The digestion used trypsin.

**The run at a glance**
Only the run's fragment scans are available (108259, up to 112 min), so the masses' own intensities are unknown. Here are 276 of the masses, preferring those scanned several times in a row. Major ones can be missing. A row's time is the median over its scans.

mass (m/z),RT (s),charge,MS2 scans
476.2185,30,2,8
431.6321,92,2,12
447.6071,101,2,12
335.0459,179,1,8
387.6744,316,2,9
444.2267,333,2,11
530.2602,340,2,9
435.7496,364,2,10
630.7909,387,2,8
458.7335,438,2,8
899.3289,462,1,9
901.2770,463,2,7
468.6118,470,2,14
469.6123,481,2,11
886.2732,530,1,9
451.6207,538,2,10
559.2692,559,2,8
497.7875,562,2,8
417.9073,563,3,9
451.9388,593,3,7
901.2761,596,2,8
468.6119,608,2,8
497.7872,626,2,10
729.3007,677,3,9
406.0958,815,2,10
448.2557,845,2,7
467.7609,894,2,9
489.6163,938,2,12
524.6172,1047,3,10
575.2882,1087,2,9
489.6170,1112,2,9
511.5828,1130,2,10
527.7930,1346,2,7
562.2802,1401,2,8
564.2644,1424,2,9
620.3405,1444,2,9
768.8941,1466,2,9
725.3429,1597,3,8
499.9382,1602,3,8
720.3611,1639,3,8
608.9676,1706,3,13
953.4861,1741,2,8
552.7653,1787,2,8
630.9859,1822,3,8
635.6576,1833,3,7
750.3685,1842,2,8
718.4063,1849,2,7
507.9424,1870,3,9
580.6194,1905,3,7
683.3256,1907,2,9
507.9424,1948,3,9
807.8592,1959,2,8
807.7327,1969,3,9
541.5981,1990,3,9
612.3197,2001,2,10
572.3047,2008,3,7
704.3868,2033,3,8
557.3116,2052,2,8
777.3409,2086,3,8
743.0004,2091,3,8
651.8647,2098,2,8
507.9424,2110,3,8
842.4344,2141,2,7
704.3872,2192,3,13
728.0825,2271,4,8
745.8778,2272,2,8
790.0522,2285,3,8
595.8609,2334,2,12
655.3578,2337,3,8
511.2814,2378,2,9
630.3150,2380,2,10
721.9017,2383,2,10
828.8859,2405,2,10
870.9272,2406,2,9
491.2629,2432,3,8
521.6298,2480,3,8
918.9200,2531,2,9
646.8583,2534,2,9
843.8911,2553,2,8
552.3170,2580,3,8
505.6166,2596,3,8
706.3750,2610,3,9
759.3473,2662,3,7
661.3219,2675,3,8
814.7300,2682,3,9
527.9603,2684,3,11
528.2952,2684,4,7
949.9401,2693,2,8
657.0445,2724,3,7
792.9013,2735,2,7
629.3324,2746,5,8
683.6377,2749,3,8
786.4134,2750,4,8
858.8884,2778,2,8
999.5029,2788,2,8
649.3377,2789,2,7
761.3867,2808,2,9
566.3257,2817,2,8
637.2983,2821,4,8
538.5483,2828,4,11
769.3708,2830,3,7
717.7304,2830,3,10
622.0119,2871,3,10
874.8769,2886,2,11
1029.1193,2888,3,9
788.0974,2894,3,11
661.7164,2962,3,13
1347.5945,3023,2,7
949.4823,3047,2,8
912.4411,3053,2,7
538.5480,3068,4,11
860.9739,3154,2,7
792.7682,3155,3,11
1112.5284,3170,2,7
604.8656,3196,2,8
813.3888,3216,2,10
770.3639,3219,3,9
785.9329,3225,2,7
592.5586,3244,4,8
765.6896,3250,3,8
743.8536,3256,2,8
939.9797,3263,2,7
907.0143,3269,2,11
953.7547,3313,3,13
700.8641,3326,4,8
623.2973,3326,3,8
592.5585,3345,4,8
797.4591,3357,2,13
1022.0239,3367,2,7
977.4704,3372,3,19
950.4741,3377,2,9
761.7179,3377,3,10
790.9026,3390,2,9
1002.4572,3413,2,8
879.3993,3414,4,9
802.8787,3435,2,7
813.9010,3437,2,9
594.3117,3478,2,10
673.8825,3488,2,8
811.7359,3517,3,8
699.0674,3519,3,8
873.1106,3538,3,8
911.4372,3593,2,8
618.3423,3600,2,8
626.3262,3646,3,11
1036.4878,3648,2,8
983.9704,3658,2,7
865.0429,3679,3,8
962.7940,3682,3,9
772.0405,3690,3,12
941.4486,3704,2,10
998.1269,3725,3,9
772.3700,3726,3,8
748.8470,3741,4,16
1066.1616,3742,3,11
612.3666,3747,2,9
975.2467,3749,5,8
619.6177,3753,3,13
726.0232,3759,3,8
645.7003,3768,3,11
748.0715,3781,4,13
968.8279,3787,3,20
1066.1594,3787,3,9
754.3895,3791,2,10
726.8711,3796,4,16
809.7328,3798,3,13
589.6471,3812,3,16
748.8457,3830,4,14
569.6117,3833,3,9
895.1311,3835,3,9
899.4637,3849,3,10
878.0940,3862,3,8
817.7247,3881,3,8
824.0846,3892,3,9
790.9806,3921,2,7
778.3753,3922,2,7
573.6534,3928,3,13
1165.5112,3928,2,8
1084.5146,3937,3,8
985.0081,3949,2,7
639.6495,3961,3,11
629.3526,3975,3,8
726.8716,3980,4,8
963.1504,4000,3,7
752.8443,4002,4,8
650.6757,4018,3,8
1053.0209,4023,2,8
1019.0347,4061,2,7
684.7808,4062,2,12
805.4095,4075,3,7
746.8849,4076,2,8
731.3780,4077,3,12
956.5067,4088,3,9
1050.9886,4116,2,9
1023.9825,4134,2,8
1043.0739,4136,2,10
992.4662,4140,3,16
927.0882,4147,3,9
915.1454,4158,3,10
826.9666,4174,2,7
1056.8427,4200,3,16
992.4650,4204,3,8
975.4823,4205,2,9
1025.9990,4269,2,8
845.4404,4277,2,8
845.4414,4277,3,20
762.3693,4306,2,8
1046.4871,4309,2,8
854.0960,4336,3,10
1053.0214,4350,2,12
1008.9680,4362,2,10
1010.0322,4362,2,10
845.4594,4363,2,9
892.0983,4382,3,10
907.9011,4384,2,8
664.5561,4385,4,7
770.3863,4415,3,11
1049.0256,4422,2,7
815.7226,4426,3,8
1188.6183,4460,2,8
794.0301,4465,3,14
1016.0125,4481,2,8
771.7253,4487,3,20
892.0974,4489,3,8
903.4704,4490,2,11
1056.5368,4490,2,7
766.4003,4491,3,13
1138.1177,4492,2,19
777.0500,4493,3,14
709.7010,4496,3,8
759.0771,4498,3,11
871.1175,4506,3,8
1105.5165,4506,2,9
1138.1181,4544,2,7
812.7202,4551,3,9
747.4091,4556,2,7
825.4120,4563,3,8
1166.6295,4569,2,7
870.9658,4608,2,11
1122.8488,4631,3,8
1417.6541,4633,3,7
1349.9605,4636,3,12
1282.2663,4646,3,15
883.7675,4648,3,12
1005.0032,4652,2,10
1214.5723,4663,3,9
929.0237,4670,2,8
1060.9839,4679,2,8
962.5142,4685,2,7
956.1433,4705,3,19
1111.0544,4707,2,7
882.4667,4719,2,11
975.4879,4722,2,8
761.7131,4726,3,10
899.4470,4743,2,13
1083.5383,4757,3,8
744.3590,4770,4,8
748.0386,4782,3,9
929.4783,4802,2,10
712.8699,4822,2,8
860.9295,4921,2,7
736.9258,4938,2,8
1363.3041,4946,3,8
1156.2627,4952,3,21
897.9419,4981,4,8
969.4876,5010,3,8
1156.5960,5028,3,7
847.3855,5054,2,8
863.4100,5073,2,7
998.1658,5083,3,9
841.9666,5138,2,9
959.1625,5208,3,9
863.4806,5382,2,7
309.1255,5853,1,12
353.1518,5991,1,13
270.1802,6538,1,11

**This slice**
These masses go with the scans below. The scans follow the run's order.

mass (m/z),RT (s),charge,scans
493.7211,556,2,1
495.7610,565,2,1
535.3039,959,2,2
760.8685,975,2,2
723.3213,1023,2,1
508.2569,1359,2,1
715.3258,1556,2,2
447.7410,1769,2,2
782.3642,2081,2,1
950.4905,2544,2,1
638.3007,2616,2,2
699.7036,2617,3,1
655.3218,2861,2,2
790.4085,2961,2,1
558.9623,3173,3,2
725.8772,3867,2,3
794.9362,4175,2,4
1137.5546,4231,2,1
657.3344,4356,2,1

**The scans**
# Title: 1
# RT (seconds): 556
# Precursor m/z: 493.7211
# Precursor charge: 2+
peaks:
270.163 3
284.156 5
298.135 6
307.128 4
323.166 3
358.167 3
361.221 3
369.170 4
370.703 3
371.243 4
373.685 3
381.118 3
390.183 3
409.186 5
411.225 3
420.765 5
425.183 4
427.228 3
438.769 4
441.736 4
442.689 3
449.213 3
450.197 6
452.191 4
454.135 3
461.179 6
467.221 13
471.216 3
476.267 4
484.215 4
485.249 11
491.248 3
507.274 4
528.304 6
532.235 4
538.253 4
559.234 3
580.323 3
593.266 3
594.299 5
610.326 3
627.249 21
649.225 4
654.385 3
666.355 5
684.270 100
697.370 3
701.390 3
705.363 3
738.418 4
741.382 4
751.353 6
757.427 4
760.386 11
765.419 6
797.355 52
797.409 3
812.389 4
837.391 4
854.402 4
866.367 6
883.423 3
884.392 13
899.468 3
Identified fragments: y3+ +YER = 467.221, y4+ +C(+57.02) = 627.249, y5+ +G = 684.270, y6+ +L = 797.355, y7+ +S = 884.392, y3-H2O+ = 449.213, y3-NH3+ = 450.197, y7-H2O+ = 866.367, b3-H2O+ = 284.156, prec-H2O++ = 484.215, int(GC(+57.02)Y) = 381.118
Likeliest peptide: TSLGC(+57.02)YER at M+1, probability 99%

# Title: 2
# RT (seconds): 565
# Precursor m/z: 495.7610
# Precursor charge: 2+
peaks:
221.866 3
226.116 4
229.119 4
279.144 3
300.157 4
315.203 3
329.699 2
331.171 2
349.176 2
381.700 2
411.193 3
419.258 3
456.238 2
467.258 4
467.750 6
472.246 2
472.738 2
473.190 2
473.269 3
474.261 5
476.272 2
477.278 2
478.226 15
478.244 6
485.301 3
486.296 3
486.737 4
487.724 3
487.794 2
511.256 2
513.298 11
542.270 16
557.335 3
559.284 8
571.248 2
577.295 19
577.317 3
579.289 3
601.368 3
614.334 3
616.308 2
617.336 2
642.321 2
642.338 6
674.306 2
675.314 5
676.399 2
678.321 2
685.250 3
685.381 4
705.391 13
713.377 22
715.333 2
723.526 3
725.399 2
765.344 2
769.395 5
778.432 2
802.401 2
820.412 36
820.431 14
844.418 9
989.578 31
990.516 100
Identified fragments: y4+ = 478.226, y5+ +V = 577.295, y6+ +K = 705.391, y7+ +D = 820.431, y8++ +L = 467.258, b5+ = 513.298, b6+ +E = 642.338, b7+ +A = 713.377, b8+ +M = 844.418, y5-H2O+ = 559.284, y7-H2O+ = 802.401, a5+ = 485.301, a7+ = 685.381, prec+ = 990.516
Likeliest peptide: GLDKVEAMK, probability 99%

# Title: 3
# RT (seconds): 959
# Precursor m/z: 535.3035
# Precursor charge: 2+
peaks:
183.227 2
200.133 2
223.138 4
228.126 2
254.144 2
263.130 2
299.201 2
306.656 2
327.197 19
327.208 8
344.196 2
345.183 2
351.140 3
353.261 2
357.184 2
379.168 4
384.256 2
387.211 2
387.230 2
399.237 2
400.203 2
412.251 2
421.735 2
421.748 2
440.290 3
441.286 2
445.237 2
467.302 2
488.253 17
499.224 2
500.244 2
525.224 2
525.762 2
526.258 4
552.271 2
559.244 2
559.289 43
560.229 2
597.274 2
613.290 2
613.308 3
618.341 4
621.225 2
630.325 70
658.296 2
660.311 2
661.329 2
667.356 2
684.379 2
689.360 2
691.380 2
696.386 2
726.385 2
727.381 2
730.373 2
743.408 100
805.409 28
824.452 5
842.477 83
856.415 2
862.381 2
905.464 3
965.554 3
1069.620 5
Identified fragments: y4+ = 488.253, y5+ +A = 559.289, y6+ +A = 630.325, y7+ +L = 743.408, y8+ +V = 842.477, b3+ +NIV = 327.197, b8+ = 824.452, y3-NH3+ = 357.184, y7-NH3+ = 726.385, a3+ = 299.201
Likeliest peptide: NIVLAANQAR, probability 99%

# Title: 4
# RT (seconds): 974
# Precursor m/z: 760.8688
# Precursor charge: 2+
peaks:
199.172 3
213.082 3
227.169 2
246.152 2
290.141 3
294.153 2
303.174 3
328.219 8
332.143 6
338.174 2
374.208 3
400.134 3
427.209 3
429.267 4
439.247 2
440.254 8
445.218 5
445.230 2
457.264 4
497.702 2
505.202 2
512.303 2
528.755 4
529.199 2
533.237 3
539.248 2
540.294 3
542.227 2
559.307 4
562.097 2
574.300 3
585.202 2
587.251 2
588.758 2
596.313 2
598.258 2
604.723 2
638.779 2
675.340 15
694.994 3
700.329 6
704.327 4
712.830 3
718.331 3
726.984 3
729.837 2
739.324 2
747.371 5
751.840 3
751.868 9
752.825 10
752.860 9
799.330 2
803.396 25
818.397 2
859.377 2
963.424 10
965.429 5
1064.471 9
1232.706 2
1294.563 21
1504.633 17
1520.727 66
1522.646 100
Identified fragments: y2+ +AR = 246.152, y3+ +Q = 374.208, y5+ +EA = 574.300, y6+ +T = 675.340, y8+ +GA = 803.396, y9+ +C(+57.02) = 963.424, y10+ +T = 1064.471, y12+ +TE = 1294.563, y13++ +L = 704.327, b3+ +LLT = 328.219, b4+ +E = 457.264, b6+ +TC(+57.02) = 718.331, y11-NH3++ = 588.758, y12-H2O++ = 638.779, b4-H2O+ = 439.247, b5-H2O+ = 540.294, b6-H2O+ = 700.329, a4+ = 429.267, prec-H2O++ = 751.868, prec+ = 1520.727, int(TET) = 332.143, int(LTET) = 445.230
Likeliest peptide: LLTETC(+57.02)GATEAQAR, probability 99%

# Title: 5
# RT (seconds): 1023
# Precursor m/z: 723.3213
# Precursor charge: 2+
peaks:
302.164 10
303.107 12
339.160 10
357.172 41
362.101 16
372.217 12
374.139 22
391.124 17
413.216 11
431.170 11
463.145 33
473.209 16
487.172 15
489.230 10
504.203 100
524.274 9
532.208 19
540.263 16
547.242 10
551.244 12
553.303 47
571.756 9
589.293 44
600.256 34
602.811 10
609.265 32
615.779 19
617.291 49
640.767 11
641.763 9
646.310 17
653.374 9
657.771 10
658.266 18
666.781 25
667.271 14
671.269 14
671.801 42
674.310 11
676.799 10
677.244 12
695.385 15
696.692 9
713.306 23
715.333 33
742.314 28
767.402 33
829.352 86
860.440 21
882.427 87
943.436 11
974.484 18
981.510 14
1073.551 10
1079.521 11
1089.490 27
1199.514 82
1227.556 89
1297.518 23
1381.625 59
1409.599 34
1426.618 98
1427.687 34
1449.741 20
Identified fragments: y4+ = 540.263, y6+ +SD = 742.314, y7+ +S = 829.352, y10++ +QM(+15.99)L = 609.265, y11++ +D = 666.781, b3+ +IDQ = 357.172, b4+ +M(+15.99) = 504.203, b5+ +L = 617.291, y10-H2O+ = 1199.514, y10-H2O++ = 600.256, y11-H2O++ = 657.771, y11-NH3++ = 658.266, b3-H2O+ = 339.160, a5+ = 589.293, int(DQM(+15.99)) = 391.124
Likeliest peptide: IDQM(+15.99)LSSDYETK, probability 99%

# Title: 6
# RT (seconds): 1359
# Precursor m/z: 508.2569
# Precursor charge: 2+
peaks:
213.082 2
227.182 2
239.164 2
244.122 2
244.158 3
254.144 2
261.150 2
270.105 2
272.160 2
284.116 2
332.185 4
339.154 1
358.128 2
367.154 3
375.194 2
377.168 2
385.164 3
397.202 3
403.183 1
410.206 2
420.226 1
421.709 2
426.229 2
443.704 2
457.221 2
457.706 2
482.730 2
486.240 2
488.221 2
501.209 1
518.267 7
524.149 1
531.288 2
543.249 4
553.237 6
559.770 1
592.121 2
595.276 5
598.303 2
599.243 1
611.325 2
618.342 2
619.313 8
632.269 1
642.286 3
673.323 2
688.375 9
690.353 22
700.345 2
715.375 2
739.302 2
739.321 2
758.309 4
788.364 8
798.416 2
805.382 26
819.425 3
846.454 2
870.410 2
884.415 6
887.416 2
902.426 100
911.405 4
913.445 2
Identified fragments: y2+ +NK = 261.150, y3+ +A = 332.185, y4+ +W = 518.267, y5+ +T = 619.313, y6+ +A = 690.353, y7+ +D = 805.382, y7++ = 403.183, y8+ +P = 902.426, b4+ = 397.202, y2-NH3+ = 244.122, y6-NH3+ = 673.323, y7-NH3+ = 788.364, y8-H2O+ = 884.415, int(PDATWA) = 642.286
Likeliest peptide: LPDATWANK, probability 95%

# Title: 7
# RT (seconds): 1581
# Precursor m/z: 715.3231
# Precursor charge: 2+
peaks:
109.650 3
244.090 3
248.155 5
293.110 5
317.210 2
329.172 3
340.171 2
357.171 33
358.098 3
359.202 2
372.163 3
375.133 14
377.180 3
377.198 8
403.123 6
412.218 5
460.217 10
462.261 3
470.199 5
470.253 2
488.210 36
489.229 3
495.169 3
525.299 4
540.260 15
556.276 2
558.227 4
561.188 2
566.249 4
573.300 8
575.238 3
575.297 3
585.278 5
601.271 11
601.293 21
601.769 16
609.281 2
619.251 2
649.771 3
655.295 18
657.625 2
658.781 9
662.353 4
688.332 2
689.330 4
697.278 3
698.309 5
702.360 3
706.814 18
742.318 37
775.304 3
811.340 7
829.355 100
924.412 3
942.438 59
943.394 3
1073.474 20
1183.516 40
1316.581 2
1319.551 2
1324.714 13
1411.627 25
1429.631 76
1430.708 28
Compared with scan 5, this peptide measures about 16.00 Da lighter. The peaks in common include scan 5's b3+, y4+, y6+ and y7+. Shifted by that mass, divided by the ion's charge: that scan's b4+ to 488.210, b5+ to 601.293, y10++ to 601.271, y11++ to 658.781.
Identified fragments: y2+ +TK = 248.155, y3+ +E = 377.198, y4+ +Y = 540.260, y5+ +D = 655.295, y6+ +S = 742.318, y7+ +S = 829.355, y8+ +L = 942.438, y9+ +M = 1073.474, y10++ +Q = 601.271, y11+ +D = 1316.581, y11++ = 658.781, b3+ +IDQ = 357.171, b4+ +M = 488.210, b5+ +L = 601.293, b6+ +S = 688.332, y7-H2O+ = 811.340, y8-H2O+ = 924.412, y10-H2O+ = 1183.516, y11-H2O++ = 649.771, b4-H2O+ = 470.199, a4+ = 460.217, a5+ = 573.300, prec-NH3++ = 706.814, prec+ = 1429.631, int(DQ) = 244.090, int(YE) = 293.110, int(DQM) = 375.133, int(SDYE) = 495.169, y10++ isotope = 601.769
Likeliest peptide: IDQMLSSDYETK, probability 99%

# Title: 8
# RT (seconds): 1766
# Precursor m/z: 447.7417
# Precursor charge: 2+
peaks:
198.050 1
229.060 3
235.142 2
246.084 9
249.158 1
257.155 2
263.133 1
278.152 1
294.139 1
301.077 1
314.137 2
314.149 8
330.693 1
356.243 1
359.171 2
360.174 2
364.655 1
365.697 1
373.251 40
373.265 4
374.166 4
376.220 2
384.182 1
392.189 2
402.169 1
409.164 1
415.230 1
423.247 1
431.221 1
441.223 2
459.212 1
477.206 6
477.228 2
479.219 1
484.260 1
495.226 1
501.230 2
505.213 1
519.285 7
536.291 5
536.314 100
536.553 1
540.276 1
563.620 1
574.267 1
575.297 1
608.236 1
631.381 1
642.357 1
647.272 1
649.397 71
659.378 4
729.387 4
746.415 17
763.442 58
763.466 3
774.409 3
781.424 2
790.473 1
Identified fragments: y3+ +VVR = 373.251, y4+ +Y = 536.314, y5+ +I = 649.397, y6+ +N = 763.442, b3+ +MNI = 359.171, y2-NH3+ = 257.155, y4-NH3+ = 519.285, y6-NH3+ = 746.415, b2-NH3+ = 229.060, int(IYV) = 376.220
Likeliest peptide: MNIYVVR, probability 99%

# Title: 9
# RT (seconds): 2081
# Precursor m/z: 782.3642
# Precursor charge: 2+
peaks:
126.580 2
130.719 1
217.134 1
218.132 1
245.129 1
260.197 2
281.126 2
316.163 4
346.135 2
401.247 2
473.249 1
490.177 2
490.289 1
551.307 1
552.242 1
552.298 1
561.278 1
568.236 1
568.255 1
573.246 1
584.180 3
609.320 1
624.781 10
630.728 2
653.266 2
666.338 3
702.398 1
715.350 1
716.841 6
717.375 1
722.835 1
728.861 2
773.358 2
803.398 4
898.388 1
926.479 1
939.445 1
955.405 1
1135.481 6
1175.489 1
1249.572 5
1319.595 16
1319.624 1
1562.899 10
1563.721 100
Identified fragments: y2+ +LK = 260.197, y4+ +YE = 552.298, y5+ +G = 609.320, y6+ +G = 666.338, y7+ +H = 803.398, y10+ +GC(+57.02)D = 1135.481, y10++ = 568.236, y11++ +L = 624.781, y12+ +A = 1319.595, y13++ +I = 716.841, b2+ +MI = 245.129, b3+ +A = 316.163, b8+ = 898.388, b9+ +G = 955.405, b11+ +GY = 1175.489, a2+ = 217.134, prec-H2O++ = 773.358, prec+ = 1563.721
Likeliest peptide: MIALGC(+57.02)DHGGYELK, probability 99%

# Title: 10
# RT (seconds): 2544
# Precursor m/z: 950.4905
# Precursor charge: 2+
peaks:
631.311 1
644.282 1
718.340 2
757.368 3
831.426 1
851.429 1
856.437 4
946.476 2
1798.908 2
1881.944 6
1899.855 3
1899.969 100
Identified fragments: y6+ = 631.311, y7+ +S = 718.340, y8+ +L = 831.426, y16++ = 851.429, y17+ +P = 1798.908, b6+ = 644.282, b7+ +L = 757.368, b8+ +V = 856.437, prec+ = 1899.969
Likeliest peptide: TPTTDQLVVNLSGGNQQK, probability 90%

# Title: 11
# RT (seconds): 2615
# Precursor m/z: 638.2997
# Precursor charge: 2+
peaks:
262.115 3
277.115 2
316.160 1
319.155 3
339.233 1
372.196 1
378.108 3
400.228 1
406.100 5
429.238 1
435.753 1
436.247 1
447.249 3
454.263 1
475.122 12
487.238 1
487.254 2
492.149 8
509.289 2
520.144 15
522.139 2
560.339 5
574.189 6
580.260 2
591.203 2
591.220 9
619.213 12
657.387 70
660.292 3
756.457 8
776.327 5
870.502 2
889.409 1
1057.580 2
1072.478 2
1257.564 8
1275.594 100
Identified fragments: y3+ +DGK = 319.155, y4+ +K = 447.249, y5+ +L = 560.339, y6+ +P = 657.387, y7+ +V = 756.457, y8+ +N = 870.502, y8++ = 435.753, y9++ +F = 509.289, b3+ +C(+39.99)DF = 406.100, b4+ +N = 520.144, b5+ +V = 619.213, b9+ = 1072.478, y4-H2O+ = 429.238, a3+ = 378.108, a4+ = 492.149, a5+ = 591.220, prec+ = 1275.594, int(FN) = 262.115, int(PLKD) = 454.263
Likeliest peptide: C(+39.99)DFNVPLKDGK, probability 75%

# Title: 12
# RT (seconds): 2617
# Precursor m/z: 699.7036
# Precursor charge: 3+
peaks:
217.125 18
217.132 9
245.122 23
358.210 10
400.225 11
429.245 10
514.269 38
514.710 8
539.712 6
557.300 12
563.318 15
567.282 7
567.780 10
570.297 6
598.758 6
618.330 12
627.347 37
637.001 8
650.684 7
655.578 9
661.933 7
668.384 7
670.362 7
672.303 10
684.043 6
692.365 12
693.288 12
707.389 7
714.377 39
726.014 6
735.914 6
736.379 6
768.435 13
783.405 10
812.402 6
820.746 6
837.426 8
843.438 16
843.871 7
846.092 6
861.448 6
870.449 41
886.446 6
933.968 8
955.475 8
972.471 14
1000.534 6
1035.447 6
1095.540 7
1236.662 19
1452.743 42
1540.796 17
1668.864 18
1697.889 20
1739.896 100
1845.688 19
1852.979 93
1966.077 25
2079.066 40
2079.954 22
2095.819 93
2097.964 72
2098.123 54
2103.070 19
Identified fragments: y3+ +PQR = 400.225, y4+ +N = 514.269, y5+ +L = 627.347, y6+ +S = 714.377, y7+ +E = 843.438, y8+ +E = 972.471, y13+ = 1540.796, y14+ +Q = 1668.864, y15+ +A = 1739.896, y15++ = 870.449, y16+ +I = 1852.979, y16+++ = 618.330, y17+ +L = 1966.077, b3+ +MLI = 358.210, b4+ +A = 429.245, b5+ +Q = 557.300, b10++ = 563.318, b12++ +EE = 692.365, b15+ +SLN = 1697.889, y15-H2O++ = 861.448, b11-H2O+ = 1236.662, b13-H2O+ = 1452.743, b14-H2O++ = 783.405, a2+ = 217.132
Likeliest peptide: MLIAQRPTLTEESLNPQR, probability 99%

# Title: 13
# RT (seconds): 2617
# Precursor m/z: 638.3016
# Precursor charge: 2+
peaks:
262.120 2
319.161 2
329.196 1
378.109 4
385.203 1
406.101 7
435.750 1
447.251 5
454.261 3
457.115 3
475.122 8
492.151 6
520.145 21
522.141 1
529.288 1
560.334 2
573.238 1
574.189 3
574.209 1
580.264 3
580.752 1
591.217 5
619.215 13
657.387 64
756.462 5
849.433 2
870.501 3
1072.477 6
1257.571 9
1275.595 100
Identified fragments: y3+ +DGK = 319.161, y4+ +K = 447.251, y5+ +L = 560.334, y6+ +P = 657.387, y6++ = 329.196, y7+ +V = 756.462, y8+ +N = 870.501, y8++ = 435.750, b3+ +C(+39.99)DF = 406.101, b4+ +N = 520.145, b5+ +V = 619.215, b9+ = 1072.477, a3+ = 378.109, a4+ = 492.151, a5+ = 591.217, prec+ = 1275.595, int(PLKD) = 454.261
Likeliest peptide: C(+39.99)DFNVPLKDGK, probability 60%

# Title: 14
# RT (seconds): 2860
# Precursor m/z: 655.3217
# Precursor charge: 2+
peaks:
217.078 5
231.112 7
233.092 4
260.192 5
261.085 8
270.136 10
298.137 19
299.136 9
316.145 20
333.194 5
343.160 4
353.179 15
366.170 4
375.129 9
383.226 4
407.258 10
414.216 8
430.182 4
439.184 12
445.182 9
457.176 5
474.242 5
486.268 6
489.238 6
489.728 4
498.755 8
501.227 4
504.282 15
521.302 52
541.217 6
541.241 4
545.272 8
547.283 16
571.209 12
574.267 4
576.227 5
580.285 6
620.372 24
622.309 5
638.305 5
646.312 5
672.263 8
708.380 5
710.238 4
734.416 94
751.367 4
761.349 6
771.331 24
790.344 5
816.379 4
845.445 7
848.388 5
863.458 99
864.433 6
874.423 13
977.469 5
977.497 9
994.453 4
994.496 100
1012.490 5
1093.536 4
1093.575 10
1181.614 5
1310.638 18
Identified fragments: y2+ +IK = 260.192, y3+ +F = 407.258, y4+ +N = 521.302, y5+ +V = 620.372, y6+ +N = 734.416, y7+ +E = 863.458, y8+ +M = 994.496, y9+ +V = 1093.575, y9++ = 547.283, b2+ +ES = 217.078, b3+ +V = 316.145, b5+ +ME = 576.227, y4-NH3+ = 504.282, y7-H2O+ = 845.445, y8-NH3+ = 977.469, y8-NH3++ = 489.238, b3-H2O+ = 298.137, b6-H2O+ = 672.263, b7-H2O+ = 771.331, prec-H2O++ = 646.312, int(VM) = 231.112, int(ENV) = 343.160, int(MEN) = 375.129
Likeliest peptide: ESVMENVNFIK, probability 99%

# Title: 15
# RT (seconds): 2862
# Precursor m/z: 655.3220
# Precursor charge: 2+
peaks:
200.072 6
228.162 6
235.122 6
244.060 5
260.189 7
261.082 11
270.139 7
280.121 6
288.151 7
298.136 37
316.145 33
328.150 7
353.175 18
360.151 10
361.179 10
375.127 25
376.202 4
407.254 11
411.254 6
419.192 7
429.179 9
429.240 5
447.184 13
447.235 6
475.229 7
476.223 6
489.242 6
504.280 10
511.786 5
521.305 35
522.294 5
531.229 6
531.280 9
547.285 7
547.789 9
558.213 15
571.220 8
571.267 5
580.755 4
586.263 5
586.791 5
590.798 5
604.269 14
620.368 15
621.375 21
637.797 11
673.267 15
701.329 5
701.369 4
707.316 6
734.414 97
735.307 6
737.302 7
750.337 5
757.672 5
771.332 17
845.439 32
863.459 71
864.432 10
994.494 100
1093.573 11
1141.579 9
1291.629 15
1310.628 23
The same precursor as scan 14 and at about the same time. Shared peaks include scan 14's y3+, y4+, y5+, y6+, y7+, y8+, y9+ and y9++.
Identified fragments: y3+ +FIK = 407.254, y4+ +N = 521.305, y5+ +V = 620.368, y6+ +N = 734.414, y7+ +E = 863.459, y8+ +M = 994.494, y9+ +V = 1093.573, y9++ = 547.285, y10++ +S = 590.798, b3+ +ESV = 316.145, b4+ +M = 447.184, y4-NH3+ = 504.280, y7-H2O+ = 845.439, y8-NH3++ = 489.242, b3-H2O+ = 298.136, b4-H2O+ = 429.179, b5-H2O+ = 558.213, b7-H2O+ = 771.332, a3+ = 288.151, a4+ = 419.192, int(NVNF) = 475.229, y9++ isotope = 547.789
Likeliest peptide: ESVMENVNFIK, probability 99%

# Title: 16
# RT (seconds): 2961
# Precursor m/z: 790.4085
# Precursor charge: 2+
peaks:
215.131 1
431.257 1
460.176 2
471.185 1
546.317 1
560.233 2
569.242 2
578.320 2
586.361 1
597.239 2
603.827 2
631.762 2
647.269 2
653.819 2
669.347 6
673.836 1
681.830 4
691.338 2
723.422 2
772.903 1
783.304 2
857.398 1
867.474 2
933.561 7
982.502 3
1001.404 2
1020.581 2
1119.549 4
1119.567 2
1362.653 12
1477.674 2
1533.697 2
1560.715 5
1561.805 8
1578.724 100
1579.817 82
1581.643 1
Identified fragments: y6+ = 586.361, y7+ +H = 723.422, y9+ +PI = 933.561, y10+ +S = 1020.581, y11++ +A = 546.317, y12++ +D = 603.827, y13++ +M = 669.347, b5+ = 560.233, b6+ +S = 647.269, b8+ +PI = 857.398, b4-H2O+ = 471.185, prec+ = 1579.817
Likeliest peptide: EIMDASPIHVAIAGR, probability 90%

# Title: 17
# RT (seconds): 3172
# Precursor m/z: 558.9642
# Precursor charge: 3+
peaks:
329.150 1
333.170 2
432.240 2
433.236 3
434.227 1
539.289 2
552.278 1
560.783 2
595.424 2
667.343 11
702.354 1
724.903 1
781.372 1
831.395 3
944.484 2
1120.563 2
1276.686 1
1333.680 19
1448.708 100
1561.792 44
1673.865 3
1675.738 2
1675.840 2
Identified fragments: y3+ +GEK = 333.170, y4+ +V = 432.240, y9+ = 1120.563, y9++ = 560.783, y11+ +GR = 1333.680, y11++ = 667.343, y12+ +D = 1448.708, y13+ +I = 1561.792
Likeliest peptide: IIDGRPLYEWVGEK, probability 70%; or LIDGRPLYEWVGEK, probability 25%
I/L variants: identical fragment masses.

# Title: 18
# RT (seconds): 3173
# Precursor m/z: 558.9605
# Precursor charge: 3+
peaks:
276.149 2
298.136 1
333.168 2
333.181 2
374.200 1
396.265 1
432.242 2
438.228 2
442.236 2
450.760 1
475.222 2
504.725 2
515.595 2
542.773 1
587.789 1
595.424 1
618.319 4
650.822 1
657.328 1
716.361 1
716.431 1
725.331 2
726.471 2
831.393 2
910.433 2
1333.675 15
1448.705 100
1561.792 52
Identified fragments: y2+ +EK = 276.149, y4+ +VG = 432.242, y5+ +W = 618.319, y7+ +YE = 910.433, y11+ = 1333.675, y12+ +D = 1448.705, y13+ +I = 1561.792, int(IDGR) = 442.236
Likeliest peptide: IIDGRPLYEWVGEK, probability 70%; or LIDGRPLYEWVGEK, probability 25%
I/L variants: identical fragment masses.

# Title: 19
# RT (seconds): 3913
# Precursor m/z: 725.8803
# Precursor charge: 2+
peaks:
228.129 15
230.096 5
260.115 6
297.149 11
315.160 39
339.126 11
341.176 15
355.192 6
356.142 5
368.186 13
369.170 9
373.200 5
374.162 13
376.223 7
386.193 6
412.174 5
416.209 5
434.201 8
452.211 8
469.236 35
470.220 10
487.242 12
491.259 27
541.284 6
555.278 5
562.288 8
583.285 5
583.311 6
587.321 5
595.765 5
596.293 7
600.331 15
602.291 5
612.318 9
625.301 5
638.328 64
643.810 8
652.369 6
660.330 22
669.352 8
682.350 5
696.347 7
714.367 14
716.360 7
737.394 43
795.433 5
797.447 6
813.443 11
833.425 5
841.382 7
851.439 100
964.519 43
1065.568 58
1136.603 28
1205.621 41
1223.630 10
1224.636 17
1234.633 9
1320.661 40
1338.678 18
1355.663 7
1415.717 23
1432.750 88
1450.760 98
Identified fragments: y4+ = 491.259, y5+ +F = 638.328, y6+ +V = 737.394, y7+ +N = 851.439, y8+ +I = 964.519, y9+ +T = 1065.568, y10+ +A = 1136.603, y11+ +S = 1223.630, y11++ = 612.318, y12++ +N = 669.352, b2+ +IN = 228.129, b3+ +S = 315.160, b4+ +A = 386.193, b5+ +T = 487.242, b6+ +I = 600.331, b7+ +N = 714.367, b8+ +V = 813.443, y7-H2O+ = 833.425, y11-H2O+ = 1205.621, y12-NH3+ = 1320.661, y12-H2O++ = 660.330, b3-H2O+ = 297.149, b4-H2O+ = 368.186, b4-NH3+ = 369.170, b5-H2O+ = 469.236, b5-NH3+ = 470.220, b6-NH3+ = 583.311, b8-H2O+ = 795.433, prec+ = 1450.760, int(NSAT) = 374.162
Likeliest peptide: INSATINVFSWAK, probability 99%

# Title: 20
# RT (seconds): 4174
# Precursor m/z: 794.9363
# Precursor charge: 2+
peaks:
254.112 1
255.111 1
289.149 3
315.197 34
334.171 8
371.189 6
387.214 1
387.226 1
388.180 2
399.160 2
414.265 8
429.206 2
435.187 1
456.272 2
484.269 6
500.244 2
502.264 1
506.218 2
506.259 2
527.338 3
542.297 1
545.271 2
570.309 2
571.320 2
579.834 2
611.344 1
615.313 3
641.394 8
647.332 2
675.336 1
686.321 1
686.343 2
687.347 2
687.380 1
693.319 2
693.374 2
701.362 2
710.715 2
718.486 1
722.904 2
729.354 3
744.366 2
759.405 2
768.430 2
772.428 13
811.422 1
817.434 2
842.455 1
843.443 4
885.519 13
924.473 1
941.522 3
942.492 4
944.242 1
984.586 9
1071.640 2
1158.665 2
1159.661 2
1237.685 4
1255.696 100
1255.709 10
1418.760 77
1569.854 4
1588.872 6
Identified fragments: y3+ +PAK = 315.197, y4+ +V = 414.265, y6+ +NI = 641.394, y7+ +M = 772.428, y8+ +L = 885.519, y9+ +V = 984.586, y10+ +S = 1071.640, y11+ +S = 1158.665, y11++ = 579.834, y12+ +P = 1255.709, y13+ +Y = 1418.760, y14++ +V = 759.405, b3+ +AVY = 334.171, b8+ = 817.434, y11-NH3++ = 571.320, y12-H2O+ = 1237.685, y13-NH3++ = 701.362, b5-H2O+ = 500.244, b7-H2O+ = 686.343, prec+ = 1588.872, int(PSSV) = 371.189, int(YPSS) = 435.187, int(PSSVL) = 484.269, int(PSSVLM) = 615.313, y11+ isotope = 1159.661
Likeliest peptide: AVYPSSVLMNIVPAK, probability 90%; or AVYPSSVLMNVLPAK, probability 10%
More than one sequence is compatible with the scan.

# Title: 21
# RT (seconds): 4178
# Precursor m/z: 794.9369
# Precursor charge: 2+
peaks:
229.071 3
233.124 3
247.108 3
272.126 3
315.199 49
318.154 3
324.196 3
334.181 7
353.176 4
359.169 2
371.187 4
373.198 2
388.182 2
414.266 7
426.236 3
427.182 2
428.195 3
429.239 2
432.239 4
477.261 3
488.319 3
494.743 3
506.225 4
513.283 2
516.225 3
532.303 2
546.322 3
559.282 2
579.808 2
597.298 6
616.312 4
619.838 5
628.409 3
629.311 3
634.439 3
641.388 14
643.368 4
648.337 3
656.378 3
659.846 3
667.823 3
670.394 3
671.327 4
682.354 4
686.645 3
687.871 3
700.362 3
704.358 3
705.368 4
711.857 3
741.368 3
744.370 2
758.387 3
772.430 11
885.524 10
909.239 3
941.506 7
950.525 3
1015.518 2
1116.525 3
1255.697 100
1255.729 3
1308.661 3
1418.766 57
Same precursor as scan 20 and at about the same time. Shared peaks include that scan's y3+, y4+, y6+, y7+, y8+, y12+ and y13+.
Identified fragments: y3+ +PAK = 315.199, y4+ +V = 414.266, y6+ +NI = 641.388, y7+ +M = 772.430, y8+ +L = 885.524, y12+ = 1255.697, y13+ +Y = 1418.766, b3+ +AVY = 334.181, b7+ = 704.358, y12-NH3++ = 619.838, int(LMN) = 359.169, int(PSSV) = 371.187
Likeliest peptide: AVYPSSVLMNIVPAK, probability 95%

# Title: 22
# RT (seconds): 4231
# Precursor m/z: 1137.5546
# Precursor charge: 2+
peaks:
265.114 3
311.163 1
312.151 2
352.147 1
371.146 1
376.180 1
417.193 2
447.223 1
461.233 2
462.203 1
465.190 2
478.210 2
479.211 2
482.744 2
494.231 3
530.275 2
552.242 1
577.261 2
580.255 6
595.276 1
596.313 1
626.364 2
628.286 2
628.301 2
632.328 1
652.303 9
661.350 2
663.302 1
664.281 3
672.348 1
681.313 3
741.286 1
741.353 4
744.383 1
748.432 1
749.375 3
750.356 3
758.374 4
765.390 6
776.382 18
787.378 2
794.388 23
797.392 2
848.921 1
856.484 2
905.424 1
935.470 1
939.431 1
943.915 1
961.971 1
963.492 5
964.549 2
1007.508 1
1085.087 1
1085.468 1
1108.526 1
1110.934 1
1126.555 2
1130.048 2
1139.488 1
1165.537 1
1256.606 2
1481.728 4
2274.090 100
Identified fragments: y4+ = 494.231, y5+ +T = 595.276, y6+ +G = 652.303, y7+ +L = 765.390, y9+ +PT = 963.492, y10+ +Y = 1126.555, y11++ +E = 628.301, y14++ +LPQ = 797.392, y16++ +DT = 905.424, y17++ +L = 961.971, b2+ +TY = 265.114, b3+ +S = 352.147, b5+ +LD = 580.255, b6+ +T = 681.313, b7+ +L = 794.388, y5-H2O+ = 577.261, y10-H2O+ = 1108.526, b4-H2O+ = 447.223, b6-H2O+ = 663.302, b7-H2O+ = 776.382, prec+ = 2274.090, int(SLDT) = 417.193, int(YSLD) = 479.211
Likeliest peptide: TYSLDTLPQEYPTLGTGDFR, probability 90%

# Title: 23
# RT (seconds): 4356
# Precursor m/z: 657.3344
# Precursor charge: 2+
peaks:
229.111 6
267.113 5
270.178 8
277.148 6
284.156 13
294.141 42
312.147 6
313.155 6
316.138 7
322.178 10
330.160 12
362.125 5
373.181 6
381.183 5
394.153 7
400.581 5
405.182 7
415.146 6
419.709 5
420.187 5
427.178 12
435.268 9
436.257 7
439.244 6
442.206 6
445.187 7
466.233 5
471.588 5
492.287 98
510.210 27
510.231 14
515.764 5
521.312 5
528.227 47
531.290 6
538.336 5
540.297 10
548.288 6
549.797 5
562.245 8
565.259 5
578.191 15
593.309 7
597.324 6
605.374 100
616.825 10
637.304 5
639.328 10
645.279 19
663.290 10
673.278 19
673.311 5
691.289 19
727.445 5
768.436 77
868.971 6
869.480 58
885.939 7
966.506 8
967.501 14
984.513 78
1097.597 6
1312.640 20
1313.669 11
Identified fragments: y3+ +LFR = 435.268, y4+ +G = 492.287, y5+ +L = 605.374, y6+ +Y = 768.436, y7+ +T = 869.480, y8+ +D = 984.513, y9+ +I = 1097.597, b3+ +ESI = 330.160, b4+ +D = 445.187, y8-H2O+ = 966.506, y8-NH3+ = 967.501, y9-H2O++ = 540.297, b4-H2O+ = 427.178, b5-H2O+ = 528.227, b6-H2O+ = 691.289, prec+ = 1313.669
Likeliest peptide: ESIDTYLGLFR, probability 99%

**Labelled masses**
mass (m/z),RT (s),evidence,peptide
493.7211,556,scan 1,TSLGC(+57.02)YER at M+1
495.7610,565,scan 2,GLDKVEAMK
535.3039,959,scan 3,NIVLAANQAR
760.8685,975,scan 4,LLTETC(+57.02)GATEAQAR
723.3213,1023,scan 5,IDQM(+15.99)LSSDYETK
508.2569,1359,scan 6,LPDATWANK
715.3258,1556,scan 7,IDQMLSSDYETK
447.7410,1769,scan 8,MNIYVVR
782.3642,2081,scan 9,MIALGC(+57.02)DHGGYELK
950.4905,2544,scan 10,TPTTDQLVVNLSGGNQQK
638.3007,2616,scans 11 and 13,C(+39.99)DFNVPLKDGK (uncertain)
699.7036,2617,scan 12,MLIAQRPTLTEESLNPQR
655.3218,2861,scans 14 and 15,ESVMENVNFIK
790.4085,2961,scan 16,EIMDASPIHVAIAGR
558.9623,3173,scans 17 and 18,IIDGRPLYEWVGEK (I or L uncertain)
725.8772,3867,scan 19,INSATINVFSWAK
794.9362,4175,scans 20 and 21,AVYPSSVLMNIVPAK
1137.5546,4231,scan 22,TYSLDTLPQEYPTLGTGDFR
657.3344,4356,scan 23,ESIDTYLGLFR